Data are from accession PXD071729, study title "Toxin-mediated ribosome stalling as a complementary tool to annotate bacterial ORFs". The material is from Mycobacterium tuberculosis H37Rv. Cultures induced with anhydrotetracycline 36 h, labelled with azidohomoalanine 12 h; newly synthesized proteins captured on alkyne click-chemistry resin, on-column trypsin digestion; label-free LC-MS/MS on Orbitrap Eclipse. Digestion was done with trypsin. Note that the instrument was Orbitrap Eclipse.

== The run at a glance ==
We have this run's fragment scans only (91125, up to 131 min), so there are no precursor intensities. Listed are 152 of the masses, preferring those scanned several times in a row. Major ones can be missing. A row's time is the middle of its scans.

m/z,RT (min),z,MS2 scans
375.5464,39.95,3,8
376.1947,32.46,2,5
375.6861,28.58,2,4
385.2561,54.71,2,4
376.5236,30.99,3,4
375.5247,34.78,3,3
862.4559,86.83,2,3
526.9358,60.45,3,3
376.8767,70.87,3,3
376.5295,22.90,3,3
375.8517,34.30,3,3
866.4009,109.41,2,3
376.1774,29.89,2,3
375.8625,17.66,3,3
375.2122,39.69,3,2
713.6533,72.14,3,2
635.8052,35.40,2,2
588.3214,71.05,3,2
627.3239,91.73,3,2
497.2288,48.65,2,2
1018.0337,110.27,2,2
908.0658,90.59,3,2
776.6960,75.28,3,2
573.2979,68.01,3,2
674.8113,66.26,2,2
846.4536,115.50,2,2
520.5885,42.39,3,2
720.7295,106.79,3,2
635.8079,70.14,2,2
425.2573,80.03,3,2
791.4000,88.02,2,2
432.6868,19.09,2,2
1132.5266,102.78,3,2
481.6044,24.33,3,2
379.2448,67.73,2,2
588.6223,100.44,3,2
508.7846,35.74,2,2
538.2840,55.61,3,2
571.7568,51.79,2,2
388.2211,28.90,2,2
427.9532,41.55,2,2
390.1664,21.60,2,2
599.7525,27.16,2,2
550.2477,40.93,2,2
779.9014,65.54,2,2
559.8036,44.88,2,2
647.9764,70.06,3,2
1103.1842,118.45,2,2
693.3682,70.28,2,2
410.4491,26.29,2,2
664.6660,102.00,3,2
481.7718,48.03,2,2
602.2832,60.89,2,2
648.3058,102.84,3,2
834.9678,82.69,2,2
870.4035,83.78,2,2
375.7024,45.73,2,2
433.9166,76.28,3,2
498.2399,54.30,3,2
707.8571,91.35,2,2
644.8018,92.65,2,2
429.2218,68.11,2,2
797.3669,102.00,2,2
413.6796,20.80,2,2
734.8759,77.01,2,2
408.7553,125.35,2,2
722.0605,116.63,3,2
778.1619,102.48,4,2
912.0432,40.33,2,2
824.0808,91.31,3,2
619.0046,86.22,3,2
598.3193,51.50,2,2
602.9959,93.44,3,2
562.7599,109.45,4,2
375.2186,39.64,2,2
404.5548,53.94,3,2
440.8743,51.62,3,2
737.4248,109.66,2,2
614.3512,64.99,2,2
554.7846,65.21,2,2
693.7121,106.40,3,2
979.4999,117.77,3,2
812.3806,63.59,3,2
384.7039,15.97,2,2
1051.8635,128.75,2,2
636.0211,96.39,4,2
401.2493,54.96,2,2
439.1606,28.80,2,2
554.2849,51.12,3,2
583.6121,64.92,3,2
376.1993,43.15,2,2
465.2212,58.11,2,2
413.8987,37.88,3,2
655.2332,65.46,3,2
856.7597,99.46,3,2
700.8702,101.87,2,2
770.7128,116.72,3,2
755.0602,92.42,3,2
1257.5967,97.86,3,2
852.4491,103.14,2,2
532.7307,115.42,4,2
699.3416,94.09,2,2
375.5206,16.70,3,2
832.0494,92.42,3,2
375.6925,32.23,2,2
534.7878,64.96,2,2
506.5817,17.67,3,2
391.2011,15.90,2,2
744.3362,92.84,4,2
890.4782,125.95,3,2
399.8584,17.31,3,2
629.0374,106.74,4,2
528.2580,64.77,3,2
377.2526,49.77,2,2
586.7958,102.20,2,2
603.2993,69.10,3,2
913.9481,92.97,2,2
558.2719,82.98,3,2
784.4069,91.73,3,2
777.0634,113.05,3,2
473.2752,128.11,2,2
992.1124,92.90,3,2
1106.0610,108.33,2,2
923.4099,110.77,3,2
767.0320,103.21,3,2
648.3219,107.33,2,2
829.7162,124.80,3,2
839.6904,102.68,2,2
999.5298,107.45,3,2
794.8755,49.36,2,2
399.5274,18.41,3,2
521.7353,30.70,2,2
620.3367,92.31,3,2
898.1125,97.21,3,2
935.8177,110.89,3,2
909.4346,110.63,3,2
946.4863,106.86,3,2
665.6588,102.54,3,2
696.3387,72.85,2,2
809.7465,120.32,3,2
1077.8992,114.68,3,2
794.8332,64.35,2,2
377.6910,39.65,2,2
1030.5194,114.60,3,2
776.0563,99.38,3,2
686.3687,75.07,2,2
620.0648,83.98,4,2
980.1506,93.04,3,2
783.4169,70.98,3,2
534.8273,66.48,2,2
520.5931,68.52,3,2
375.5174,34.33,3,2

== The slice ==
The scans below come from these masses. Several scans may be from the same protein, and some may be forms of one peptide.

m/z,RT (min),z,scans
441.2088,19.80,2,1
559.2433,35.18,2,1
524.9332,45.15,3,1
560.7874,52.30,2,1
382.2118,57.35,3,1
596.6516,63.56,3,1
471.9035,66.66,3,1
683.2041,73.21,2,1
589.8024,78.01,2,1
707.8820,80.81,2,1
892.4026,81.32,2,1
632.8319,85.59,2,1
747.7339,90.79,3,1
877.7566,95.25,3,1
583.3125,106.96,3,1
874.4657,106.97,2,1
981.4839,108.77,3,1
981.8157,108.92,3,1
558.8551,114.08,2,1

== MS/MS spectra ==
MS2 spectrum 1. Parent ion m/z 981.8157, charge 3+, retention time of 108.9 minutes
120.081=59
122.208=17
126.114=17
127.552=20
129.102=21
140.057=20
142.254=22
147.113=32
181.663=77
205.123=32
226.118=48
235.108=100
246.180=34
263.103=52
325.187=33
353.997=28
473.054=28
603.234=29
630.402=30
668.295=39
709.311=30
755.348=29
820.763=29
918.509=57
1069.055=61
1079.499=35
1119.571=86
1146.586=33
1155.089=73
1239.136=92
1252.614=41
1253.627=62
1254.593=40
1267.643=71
Peak assignments: no assignments
Best hit: unidentified

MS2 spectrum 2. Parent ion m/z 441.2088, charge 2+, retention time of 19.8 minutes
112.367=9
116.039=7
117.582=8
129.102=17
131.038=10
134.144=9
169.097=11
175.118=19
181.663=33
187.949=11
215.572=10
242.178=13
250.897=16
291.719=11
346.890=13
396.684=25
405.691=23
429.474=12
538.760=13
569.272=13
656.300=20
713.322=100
Peak assignments: y1 = 175.118 | y5 = 569.272 | y6 = 656.300 | y7 = 713.322 | y8++ = 405.691 | b2 = 169.097 | y8-H2O++ = 396.684
Best hit: APGSSYGSR, 99%
Protein: Possible glycosyl hydrolase (Rv1096, O53444)

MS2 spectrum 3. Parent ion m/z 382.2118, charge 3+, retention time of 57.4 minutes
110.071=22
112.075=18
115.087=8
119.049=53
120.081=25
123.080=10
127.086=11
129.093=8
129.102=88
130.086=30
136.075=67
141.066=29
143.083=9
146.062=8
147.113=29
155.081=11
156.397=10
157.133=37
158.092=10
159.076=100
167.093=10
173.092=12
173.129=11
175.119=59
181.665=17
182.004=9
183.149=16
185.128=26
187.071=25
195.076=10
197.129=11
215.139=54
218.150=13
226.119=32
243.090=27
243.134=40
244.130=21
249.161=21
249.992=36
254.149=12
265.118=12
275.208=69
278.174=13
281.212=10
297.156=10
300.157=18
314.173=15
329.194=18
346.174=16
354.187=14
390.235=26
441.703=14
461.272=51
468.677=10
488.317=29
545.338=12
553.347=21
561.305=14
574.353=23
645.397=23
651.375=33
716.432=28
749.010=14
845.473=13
Peak assignments: y1 = 147.113 | y2 = 275.208 | y3 = 390.235 | y4 = 461.272 | y5 = 574.353 | y6 = 645.397 | y7 = 716.432 | y8 = 845.473 | b2 = 187.071 | b3 = 300.157 | y1-H2O = 129.102 | y1-NH3 = 130.086 | a2 = 159.076 | int. ALE = 314.173
Best hit: DALEAALADKK, 99%
Protein: Adenylosuccinate lyase (purB, I6XWA1)

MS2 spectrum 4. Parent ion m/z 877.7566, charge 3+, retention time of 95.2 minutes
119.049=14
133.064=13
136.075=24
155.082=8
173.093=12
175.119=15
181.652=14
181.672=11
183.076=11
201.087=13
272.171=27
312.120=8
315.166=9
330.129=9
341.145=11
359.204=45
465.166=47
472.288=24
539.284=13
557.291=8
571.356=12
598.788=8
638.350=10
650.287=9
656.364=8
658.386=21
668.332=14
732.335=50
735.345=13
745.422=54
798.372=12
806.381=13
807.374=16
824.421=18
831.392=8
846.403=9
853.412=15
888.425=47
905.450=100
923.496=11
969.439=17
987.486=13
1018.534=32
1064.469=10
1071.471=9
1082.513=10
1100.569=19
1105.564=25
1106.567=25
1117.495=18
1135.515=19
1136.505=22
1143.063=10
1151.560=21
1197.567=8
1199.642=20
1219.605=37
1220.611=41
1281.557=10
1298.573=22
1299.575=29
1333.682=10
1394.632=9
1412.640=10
Peak assignments: no assignments
Best hit: no peptide assigned
Seems to contain ions of: EAEPGSDHQLAYINSLC(+57.02)SSVLSPR [z=3] - y1 = 175.119 | b2 = 201.087 | y2 = 272.171 | b3 = 330.129 | y3 = 359.204 | y4 = 472.288 | y5 = 571.356 | y6 = 658.386 | y7 = 745.422 | y8 = 905.450 | y9 = 1018.534 | b10 = 1064.469 | y10 = 1105.564 | y11 = 1219.605 | b12 = 1298.573

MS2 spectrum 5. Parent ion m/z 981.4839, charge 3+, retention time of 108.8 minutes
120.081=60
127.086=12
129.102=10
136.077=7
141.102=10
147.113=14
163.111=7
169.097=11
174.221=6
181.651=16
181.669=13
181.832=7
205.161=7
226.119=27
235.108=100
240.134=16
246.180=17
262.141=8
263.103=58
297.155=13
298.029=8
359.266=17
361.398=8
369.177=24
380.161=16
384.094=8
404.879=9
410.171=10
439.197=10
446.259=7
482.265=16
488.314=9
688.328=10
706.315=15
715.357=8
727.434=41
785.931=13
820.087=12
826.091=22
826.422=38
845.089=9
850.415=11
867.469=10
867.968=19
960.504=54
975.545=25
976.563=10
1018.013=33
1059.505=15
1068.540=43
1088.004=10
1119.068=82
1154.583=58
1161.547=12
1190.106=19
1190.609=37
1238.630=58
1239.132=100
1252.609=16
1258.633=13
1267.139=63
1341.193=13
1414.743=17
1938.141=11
Peak assignments: y1 = 147.113 | y2 = 246.180 | y3 = 359.266 | y4 = 488.314 | y7 = 727.434 | y9 = 975.545 | y14 = 1414.743 | y15++ = 785.931 | y16++ = 867.469 | y17++ = 960.504 | y18++ = 1018.013 | y19++ = 1068.540 | y20++ = 1119.068 | y21++ = 1154.583 | y22++ = 1190.106 | y23++ = 1238.630 | y24++ = 1267.139 | y24+++ = 845.089 | b2 = 263.103 | b3 = 410.171 | b7 = 706.315 | y1-H2O = 129.102 | y24-NH3++ = 1258.633 | a2 = 235.108 | int. PA-CO = 141.102 | int. PA = 169.097 | int. GPA = 226.119 | int. PAA = 240.134 | int. GPAA = 297.155 | int. PAAE = 369.177 | immonium F = 120.081 | immonium Y = 136.077 | y16++ 13C = 867.968 | y22++ 13C = 1190.609 | y23++ 13C = 1239.132
Best hit: DFFGPAATTDWYRPVAGDFTPAAEIVK, 99%
Protein: Heat shock protein Hsp (Heat-stress-induced ribosome-binding protein A) (hsp, O53673)

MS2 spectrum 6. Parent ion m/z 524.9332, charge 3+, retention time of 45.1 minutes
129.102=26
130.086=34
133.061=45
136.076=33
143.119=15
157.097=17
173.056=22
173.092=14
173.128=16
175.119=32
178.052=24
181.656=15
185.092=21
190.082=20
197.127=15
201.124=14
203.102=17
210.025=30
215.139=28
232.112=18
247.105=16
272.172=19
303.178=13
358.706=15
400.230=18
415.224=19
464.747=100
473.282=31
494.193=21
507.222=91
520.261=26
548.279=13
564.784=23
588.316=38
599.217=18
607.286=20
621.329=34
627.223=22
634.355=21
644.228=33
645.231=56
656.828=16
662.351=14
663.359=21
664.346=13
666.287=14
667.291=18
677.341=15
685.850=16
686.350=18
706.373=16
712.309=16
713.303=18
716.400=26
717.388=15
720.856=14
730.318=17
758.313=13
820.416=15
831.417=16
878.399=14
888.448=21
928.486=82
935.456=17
Peak assignments: y1 = 175.119 | y5 = 473.282 | y6 = 588.316 | y7 = 716.400 | y7++ = 358.706 | y9 = 928.486 | y9++ = 464.747 | y11++ = 564.784 | y12++ = 621.329 | y13++ = 685.850 | b2 = 203.102 | y10-H2O++ = 520.261 | y13-NH3++ = 677.341 | b2-H2O = 185.092 | y13++ 13C = 686.350
Best hit: TTEIAEPDKDGGALR, 99%
Protein: Putative citrate synthase 2 (citA, P9WPD3)

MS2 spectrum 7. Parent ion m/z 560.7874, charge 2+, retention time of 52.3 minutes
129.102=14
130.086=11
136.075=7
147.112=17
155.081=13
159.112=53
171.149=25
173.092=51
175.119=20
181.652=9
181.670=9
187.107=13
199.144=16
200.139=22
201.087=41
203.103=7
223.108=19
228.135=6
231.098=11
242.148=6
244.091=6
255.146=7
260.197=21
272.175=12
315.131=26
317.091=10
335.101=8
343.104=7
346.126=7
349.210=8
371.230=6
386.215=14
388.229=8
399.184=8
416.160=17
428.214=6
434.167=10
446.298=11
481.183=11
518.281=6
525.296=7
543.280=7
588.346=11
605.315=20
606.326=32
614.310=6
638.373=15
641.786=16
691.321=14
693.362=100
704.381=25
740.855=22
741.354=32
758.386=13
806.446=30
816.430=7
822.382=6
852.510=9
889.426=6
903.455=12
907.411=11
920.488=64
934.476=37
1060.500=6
Peak assignments: y1 = 147.112 | y2 = 260.197 | y4 = 446.298 | y5 = 606.326 | y6 = 693.362 | y7 = 806.446 | y8 = 920.488 | b2 = 201.087 | b3 = 315.131 | b4 = 428.214 | y1-H2O = 129.102 | y1-NH3 = 130.086 | y8-NH3 = 903.455 | a2 = 173.092 | int. SC(+57.02)S-H2O = 317.091 | int. SC(+57.02)S = 335.101
Best hit: AENLSC(+57.02)SVIK, 99%
Protein: Possible glycosyl hydrolase (Rv1096, O53444)

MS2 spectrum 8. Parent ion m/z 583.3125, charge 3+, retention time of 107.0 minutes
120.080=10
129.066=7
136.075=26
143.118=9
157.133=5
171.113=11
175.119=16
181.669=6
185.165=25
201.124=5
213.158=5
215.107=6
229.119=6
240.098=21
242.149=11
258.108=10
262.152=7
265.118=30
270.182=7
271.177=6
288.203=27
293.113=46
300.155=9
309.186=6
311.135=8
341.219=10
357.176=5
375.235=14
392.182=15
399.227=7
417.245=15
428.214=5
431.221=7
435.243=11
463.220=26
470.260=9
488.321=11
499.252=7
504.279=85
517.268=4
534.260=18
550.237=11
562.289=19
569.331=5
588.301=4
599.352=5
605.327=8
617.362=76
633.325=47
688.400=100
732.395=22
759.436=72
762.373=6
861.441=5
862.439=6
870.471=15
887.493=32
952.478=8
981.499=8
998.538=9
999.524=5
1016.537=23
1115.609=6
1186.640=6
Peak assignments: y1 = 175.119 | y2 = 288.203 | y3 = 417.245 | y4 = 504.279 | y5 = 617.362 | y5++ = 309.186 | y6 = 688.400 | y7 = 759.436 | y8 = 887.493 | y9 = 1016.537 | y10 = 1115.609 | y11 = 1186.640 | b2 = 293.113 | b3 = 392.182 | b4 = 463.220 | b5 = 562.289 | b6 = 633.325 | b7 = 732.395 | b8 = 861.441 | y2-NH3 = 271.177 | y5-H2O = 599.352 | y8-NH3 = 870.471 | y8-H2O++ = 435.243 | a2 = 265.118 | a6 = 605.327 | int. VA-CO = 143.118 | int. VA = 171.113 | int. LS = 201.124 | int. EV = 229.119 | int. EQ-H2O = 240.098 | int. AVA = 242.149 | int. EQ = 258.108 | int. VAV = 270.182 | int. EVA = 300.155 | int. VAVA = 341.219 | int. VEQ = 357.176 | int. EVAV = 399.227 | int. AVEQ = 428.214 | immonium Y = 136.075 | b8 13C = 862.439
Best hit: YEVAVAVEQAALSELR, 99%
Protein: Putative citrate synthase 2 (citA, P9WPD3)

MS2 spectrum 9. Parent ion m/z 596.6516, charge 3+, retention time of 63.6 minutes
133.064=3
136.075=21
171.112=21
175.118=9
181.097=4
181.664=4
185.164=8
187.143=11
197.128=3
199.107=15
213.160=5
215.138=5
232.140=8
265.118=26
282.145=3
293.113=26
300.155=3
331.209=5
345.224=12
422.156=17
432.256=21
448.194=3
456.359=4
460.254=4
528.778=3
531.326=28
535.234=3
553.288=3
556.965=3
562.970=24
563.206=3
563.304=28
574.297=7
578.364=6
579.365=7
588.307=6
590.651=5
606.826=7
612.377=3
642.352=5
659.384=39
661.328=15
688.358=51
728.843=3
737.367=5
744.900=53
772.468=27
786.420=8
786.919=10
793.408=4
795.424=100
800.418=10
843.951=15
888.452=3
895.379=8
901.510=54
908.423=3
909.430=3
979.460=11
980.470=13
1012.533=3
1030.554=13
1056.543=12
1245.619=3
Peak assignments: y1 = 175.118 | y3 = 345.224 | y4 = 460.254 | y5 = 574.297 | y6 = 661.328 | y9 = 888.452 | y11 = 1056.543 | y11++ = 528.778 | y12++ = 606.826 | y13++ = 688.358 | y14++ = 744.900 | y15++ = 795.424 | y16++ = 843.951 | y16+++ = 562.970 | b2 = 199.107 | b3 = 300.155 | y15-H2O++ = 786.420 | b2-H2O = 181.097 | b3-H2O = 282.145 | a2 = 171.112 | precursor-H2O+++ = 590.651 | int. TL-CO = 187.143 | int. TL-H2O = 197.128 | int. TL = 215.138 | immonium Y = 136.075 | y16+++ 13C = 563.304 | y15-H2O++ 13C = 786.919
Best hit: TPTLYRPAGGLSNDAVR, 99%
Protein: Possible glycosyl hydrolase (Rv1096, O53444)
Apparently also in the isolation window: YEELQVTVGR [z=2] - y2 = 232.140 | b2 = 293.113 | y3 = 331.209 | b3 = 422.156 | y4 = 432.256 | y5 = 531.326 | y6 = 659.384 | y7 = 772.468 | y8 = 901.510 | y9 = 1030.554

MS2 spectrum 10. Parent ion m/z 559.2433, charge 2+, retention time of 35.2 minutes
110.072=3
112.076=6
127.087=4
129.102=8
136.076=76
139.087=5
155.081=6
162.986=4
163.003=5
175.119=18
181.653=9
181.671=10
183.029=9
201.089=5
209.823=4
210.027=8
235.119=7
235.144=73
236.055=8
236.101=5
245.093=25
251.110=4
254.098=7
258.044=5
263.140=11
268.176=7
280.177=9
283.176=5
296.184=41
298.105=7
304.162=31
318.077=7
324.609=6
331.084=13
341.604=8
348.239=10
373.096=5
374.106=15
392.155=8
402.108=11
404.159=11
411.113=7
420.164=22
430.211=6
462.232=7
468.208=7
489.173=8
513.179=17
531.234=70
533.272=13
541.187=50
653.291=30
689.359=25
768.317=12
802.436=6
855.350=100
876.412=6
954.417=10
Peak assignments: y1 = 175.119 | y2 = 304.162 | y5 = 653.291 | y6 = 768.317 | y7 = 855.350 | y8 = 954.417 | b2 = 263.140 | a2 = 235.144 | immonium Y = 136.076
Best hit: YVSDAYDER, 99%
Protein: site-specific DNA-methyltransferase (adenine-specific) (hsdM, O33298)

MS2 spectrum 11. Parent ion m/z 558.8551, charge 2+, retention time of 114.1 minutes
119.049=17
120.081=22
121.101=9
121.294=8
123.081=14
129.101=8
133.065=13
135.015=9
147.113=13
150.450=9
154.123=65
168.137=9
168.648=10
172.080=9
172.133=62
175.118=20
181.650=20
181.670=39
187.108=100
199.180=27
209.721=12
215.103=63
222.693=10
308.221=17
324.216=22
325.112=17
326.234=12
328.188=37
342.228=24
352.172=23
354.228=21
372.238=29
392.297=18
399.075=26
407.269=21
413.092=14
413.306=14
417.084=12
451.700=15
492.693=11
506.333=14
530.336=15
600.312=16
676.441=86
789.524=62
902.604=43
Peak assignments: y1 = 147.113 | y3 = 407.269 | y4 = 506.333 | y6 = 676.441 | y7 = 789.524 | y8 = 902.604 | b2 = 215.103 | b3 = 328.188 | y1-H2O = 129.101 | a2 = 187.108 | immonium F = 120.081
Best hit: DVILGLVFLK, 99%
Protein: site-specific DNA-methyltransferase (adenine-specific) (hsdM, O33298)

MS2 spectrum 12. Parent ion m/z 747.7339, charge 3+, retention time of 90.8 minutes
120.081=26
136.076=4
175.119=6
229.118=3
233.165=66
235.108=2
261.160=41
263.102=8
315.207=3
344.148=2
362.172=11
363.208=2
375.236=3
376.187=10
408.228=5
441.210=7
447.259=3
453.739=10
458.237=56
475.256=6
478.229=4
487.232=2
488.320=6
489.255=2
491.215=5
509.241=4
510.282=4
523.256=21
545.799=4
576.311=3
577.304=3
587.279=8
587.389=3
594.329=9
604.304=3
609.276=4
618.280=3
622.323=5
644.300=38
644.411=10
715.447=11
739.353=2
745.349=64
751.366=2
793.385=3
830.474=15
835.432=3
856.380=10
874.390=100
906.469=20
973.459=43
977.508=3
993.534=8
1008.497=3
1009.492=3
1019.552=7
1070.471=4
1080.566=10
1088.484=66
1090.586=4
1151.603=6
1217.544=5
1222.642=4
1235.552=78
Peak assignments: y1 = 175.119 | y3 = 375.236 | y4 = 488.320 | y5 = 587.389 | y6 = 644.411 | y7 = 715.447 | y8 = 830.474 | y9 = 993.534 | y10 = 1080.566 | y11 = 1151.603 | y11++ = 576.311 | y12 = 1222.642 | b8 = 835.432 | b9 = 906.469 | b9++ = 453.739 | b10 = 1019.552 | b10++ = 510.282 | b11 = 1090.586 | b11++ = 545.799 | immonium Y = 136.076
Best hit: LPAHVTSEAIAASYDAGVLTVR, 99%
Protein: Heat shock protein Hsp (Heat-stress-induced ribosome-binding protein A) (hsp, O53673)
Apparently also in the isolation window: FLFDVETGEPGER [z=2] - b2 = 261.160 | b3 = 408.228 | y4 = 458.237 | b4 = 523.256 | y5 = 587.279 | b5 = 622.323 | y6 = 644.300 | y7 = 745.349 | b6 = 751.366 | y8 = 874.390 | y9 = 973.459 | y10 = 1088.484 | y11 = 1235.552

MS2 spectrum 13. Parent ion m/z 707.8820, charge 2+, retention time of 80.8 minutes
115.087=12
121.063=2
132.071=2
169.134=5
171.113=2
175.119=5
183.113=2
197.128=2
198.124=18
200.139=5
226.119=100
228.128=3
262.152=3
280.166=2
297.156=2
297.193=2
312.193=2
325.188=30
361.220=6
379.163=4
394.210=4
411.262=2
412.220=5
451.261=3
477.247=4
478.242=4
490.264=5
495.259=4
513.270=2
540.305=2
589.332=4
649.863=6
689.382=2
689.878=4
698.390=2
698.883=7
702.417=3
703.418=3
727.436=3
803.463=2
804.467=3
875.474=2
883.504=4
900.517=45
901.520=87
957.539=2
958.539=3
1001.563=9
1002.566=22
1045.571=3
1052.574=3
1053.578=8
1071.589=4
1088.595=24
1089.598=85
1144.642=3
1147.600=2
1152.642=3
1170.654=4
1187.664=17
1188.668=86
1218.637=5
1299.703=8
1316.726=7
Peak assignments: no assignments
Best hit: not identified

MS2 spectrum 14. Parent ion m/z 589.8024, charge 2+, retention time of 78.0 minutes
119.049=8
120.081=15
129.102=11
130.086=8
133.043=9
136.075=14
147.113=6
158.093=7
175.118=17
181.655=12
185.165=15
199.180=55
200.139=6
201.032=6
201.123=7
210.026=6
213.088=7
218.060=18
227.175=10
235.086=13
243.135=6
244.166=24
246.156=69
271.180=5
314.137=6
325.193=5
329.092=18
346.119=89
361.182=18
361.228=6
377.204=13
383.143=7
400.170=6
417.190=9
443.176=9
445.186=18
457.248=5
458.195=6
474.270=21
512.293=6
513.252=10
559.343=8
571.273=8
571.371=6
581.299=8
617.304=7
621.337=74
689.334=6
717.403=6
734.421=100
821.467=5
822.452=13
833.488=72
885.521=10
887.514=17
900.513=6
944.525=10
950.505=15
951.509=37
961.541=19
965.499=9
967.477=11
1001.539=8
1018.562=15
Peak assignments: y1 = 175.118 | y2 = 246.156 | y3 = 361.182 | y4 = 474.270 | y5 = 621.337 | y6 = 734.421 | y7 = 833.488 | y8 = 961.541 | y9 = 1018.562 | b2 = 218.060 | b3 = 346.119 | b4 = 445.186 | y1-NH3 = 158.093 | y4-NH3 = 457.248 | y6-NH3 = 717.403 | y8-NH3 = 944.525 | y9-NH3 = 1001.539 | b3-NH3 = 329.092 | a1 = 133.043 | a4 = 417.190 | precursor-NH3++ = 581.299 | immonium F = 120.081
Best hit: C(+57.02)GQVLFIDAR, 99%
Protein: site-specific DNA-methyltransferase (adenine-specific) (hsdM, O33298)

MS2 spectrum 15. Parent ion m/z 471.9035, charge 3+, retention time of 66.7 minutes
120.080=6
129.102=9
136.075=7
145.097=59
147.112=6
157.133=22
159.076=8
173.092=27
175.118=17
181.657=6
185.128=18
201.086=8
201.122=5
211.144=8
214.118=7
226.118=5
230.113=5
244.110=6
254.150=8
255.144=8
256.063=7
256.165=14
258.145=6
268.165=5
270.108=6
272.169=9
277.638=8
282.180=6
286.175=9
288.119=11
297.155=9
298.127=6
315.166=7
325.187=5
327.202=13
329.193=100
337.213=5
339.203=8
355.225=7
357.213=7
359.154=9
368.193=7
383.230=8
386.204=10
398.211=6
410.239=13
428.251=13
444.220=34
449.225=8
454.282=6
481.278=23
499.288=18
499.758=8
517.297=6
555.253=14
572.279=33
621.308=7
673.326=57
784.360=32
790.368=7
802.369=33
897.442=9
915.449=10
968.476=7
Peak assignments: y1 = 147.112 | y4 = 517.297 | y8++ = 499.758 | y10++ = 621.308 | b2 = 173.092 | b3 = 230.113 | y1-H2O = 129.102 | y2-NH3 = 258.145 | y3-H2O = 386.204 | y4-H2O = 499.288 | a2 = 145.097
Best hit: TAGWC(+57.02)AHILEQK, 90%
Protein: Putative citrate synthase 2 (citA, P9WPD3)
Apparently also in the isolation window: TALAAALETQDGPR [z=3] - y1 = 175.118 | y2 = 272.169 | b3 = 286.175 | y3 = 329.193 | b4 = 357.213 | b5 = 428.251 | y4 = 444.220 | y5 = 572.279 | y6 = 673.326 | y7 = 802.369 | y8 = 915.449

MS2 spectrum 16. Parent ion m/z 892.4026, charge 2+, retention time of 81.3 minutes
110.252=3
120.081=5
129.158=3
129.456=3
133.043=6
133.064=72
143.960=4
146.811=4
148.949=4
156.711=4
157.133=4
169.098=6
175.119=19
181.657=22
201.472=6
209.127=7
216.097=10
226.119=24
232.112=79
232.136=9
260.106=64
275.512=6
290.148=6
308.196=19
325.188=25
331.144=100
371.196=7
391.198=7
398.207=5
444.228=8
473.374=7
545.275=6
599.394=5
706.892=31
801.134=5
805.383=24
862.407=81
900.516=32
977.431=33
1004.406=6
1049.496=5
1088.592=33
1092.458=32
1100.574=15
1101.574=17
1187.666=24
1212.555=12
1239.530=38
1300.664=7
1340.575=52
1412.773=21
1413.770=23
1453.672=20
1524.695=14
Peak assignments: y1 = 175.119 | y2 = 290.148 | y3 = 391.198 | y7 = 805.383 | y8 = 862.407 | y9 = 977.431 | y10 = 1092.458 | y11 = 1239.530 | y12 = 1340.575 | y13 = 1453.672 | y14 = 1524.695 | b2 = 260.106 | b3 = 331.144 | b4 = 444.228 | b5 = 545.275 | a1 = 133.043 | a2 = 232.112 | immonium F = 120.081
Best hit: C(+57.02)VALTFDDGPGPYTDR, 99%
Protein: Possible glycosyl hydrolase (Rv1096, O53444)

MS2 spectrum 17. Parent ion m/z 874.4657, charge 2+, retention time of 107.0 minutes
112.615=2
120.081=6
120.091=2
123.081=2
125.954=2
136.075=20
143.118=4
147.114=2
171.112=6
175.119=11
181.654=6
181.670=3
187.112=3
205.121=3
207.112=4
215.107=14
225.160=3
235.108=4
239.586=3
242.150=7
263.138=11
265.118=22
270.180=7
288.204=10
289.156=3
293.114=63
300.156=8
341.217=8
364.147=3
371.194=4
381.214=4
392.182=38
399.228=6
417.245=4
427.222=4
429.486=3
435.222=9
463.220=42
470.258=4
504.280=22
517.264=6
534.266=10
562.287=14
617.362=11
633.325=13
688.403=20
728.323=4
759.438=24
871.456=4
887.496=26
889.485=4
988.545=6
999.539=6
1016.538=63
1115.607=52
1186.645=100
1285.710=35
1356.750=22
The same neutral mass as scan 8, at another charge and at about the same time. Recurring here: scan 8's y4, y5, y6, y7, y8, y9, y10 and y11.
Peak assignments: y1 = 175.119 | y2 = 288.204 | y3 = 417.245 | y4 = 504.280 | y5 = 617.362 | y6 = 688.403 | y7 = 759.438 | y8 = 887.496 | y9 = 1016.538 | y10 = 1115.607 | y11 = 1186.645 | y12 = 1285.710 | y13 = 1356.750 | b2 = 293.114 | b3 = 392.182 | b4 = 463.220 | b5 = 562.287 | b6 = 633.325 | a2 = 265.118 | a4 = 435.222 | int. VA-CO = 143.118 | int. VA = 171.112 | int. AVA = 242.150 | int. VAV = 270.180 | int. EVA = 300.156 | int. VAVA = 341.217 | int. EVAV = 399.228 | immonium Y = 136.075
Best hit: YEVAVAVEQAALSELR, 99%
Protein: Putative citrate synthase 2 (citA, P9WPD3)

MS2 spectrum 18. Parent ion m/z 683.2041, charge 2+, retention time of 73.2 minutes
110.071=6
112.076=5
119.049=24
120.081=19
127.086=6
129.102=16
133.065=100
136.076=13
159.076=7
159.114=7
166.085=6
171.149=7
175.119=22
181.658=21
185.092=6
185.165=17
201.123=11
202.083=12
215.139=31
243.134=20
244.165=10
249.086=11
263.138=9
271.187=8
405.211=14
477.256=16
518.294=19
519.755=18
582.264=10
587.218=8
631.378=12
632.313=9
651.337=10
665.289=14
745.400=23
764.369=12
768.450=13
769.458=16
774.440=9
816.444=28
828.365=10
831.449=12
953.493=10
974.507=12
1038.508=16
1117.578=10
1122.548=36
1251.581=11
Peak assignments: no assignments
Best hit: no confident match

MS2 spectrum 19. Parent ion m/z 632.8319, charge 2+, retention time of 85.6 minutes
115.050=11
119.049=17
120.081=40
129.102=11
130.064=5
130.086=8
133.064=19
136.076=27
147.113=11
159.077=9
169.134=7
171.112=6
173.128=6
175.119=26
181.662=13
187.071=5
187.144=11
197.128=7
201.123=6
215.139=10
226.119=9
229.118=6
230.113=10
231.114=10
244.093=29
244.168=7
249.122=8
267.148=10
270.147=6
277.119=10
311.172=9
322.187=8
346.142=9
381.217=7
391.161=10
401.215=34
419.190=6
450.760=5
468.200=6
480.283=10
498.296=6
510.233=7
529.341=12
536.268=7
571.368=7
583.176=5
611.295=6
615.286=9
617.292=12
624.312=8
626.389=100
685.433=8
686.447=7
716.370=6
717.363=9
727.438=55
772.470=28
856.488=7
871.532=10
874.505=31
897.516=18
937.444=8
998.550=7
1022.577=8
Peak assignments: y1 = 147.113 | y5 = 529.341 | y6 = 626.389 | y7 = 727.438 | y8 = 874.505 | b2 = 115.050 | b3 = 244.093 | b4 = 391.161 | y1-H2O = 129.102 | y1-NH3 = 130.086 | y8-H2O = 856.488 | int. PPSVV = 480.283 | immonium F = 120.081
Best hit: GGEFFTPPSVVK, 99%
Protein: site-specific DNA-methyltransferase (adenine-specific) (hsdM, O33298)

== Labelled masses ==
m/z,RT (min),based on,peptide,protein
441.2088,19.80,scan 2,APGSSYGSR,Possible glycosyl hydrolase (O53444)
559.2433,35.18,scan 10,YVSDAYDER,hsdM
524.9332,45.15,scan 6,TTEIAEPDKDGGALR,citA
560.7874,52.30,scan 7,AENLSC(+57.02)SVIK,Possible glycosyl hydrolase (O53444)
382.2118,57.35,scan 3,DALEAALADKK,purB
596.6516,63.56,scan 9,TPTLYRPAGGLSNDAVR,Possible glycosyl hydrolase (O53444)
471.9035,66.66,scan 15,TAGWC(+57.02)AHILEQK,citA
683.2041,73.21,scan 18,unknown,-
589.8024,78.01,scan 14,C(+57.02)GQVLFIDAR,hsdM
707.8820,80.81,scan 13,unknown,-
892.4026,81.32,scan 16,C(+57.02)VALTFDDGPGPYTDR,Possible glycosyl hydrolase (O53444)
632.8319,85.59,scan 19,GGEFFTPPSVVK,hsdM
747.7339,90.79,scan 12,LPAHVTSEAIAASYDAGVLTVR,hsp
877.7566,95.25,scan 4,unknown,-
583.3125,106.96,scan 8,YEVAVAVEQAALSELR,citA
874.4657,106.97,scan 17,YEVAVAVEQAALSELR,citA
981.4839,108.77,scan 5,DFFGPAATTDWYRPVAGDFTPAAEIVK,hsp
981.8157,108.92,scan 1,unknown,-
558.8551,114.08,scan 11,DVILGLVFLK,hsdM

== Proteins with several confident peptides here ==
- Scans 2, 7, 9 and 16: 4 peptides of Possible glycosyl hydrolase (Rv1096, O53444). These scans cover residues 38-63, 137-153 and 234-242 of its 291 residues.
- Scans 5 and 12: 2 peptides of Heat shock protein Hsp (Heat-stress-induced ribosome-binding protein A) (hsp, O53673). These scans cover residues 23-49 and 118-139 of its 159 residues.
- Scans 6, 8, 15 and 17: 3 peptides of Putative citrate synthase 2 (citA, P9WPD3). These scans cover residues 19-33, 275-290 and 329-340 of its 373 residues.
- Scans 10, 11, 14 and 19: 4 peptides of site-specific DNA-methyltransferase (adenine-specific) (hsdM, O33298). These scans cover residues 40-58, 200-211 and 417-426 of its 540 residues.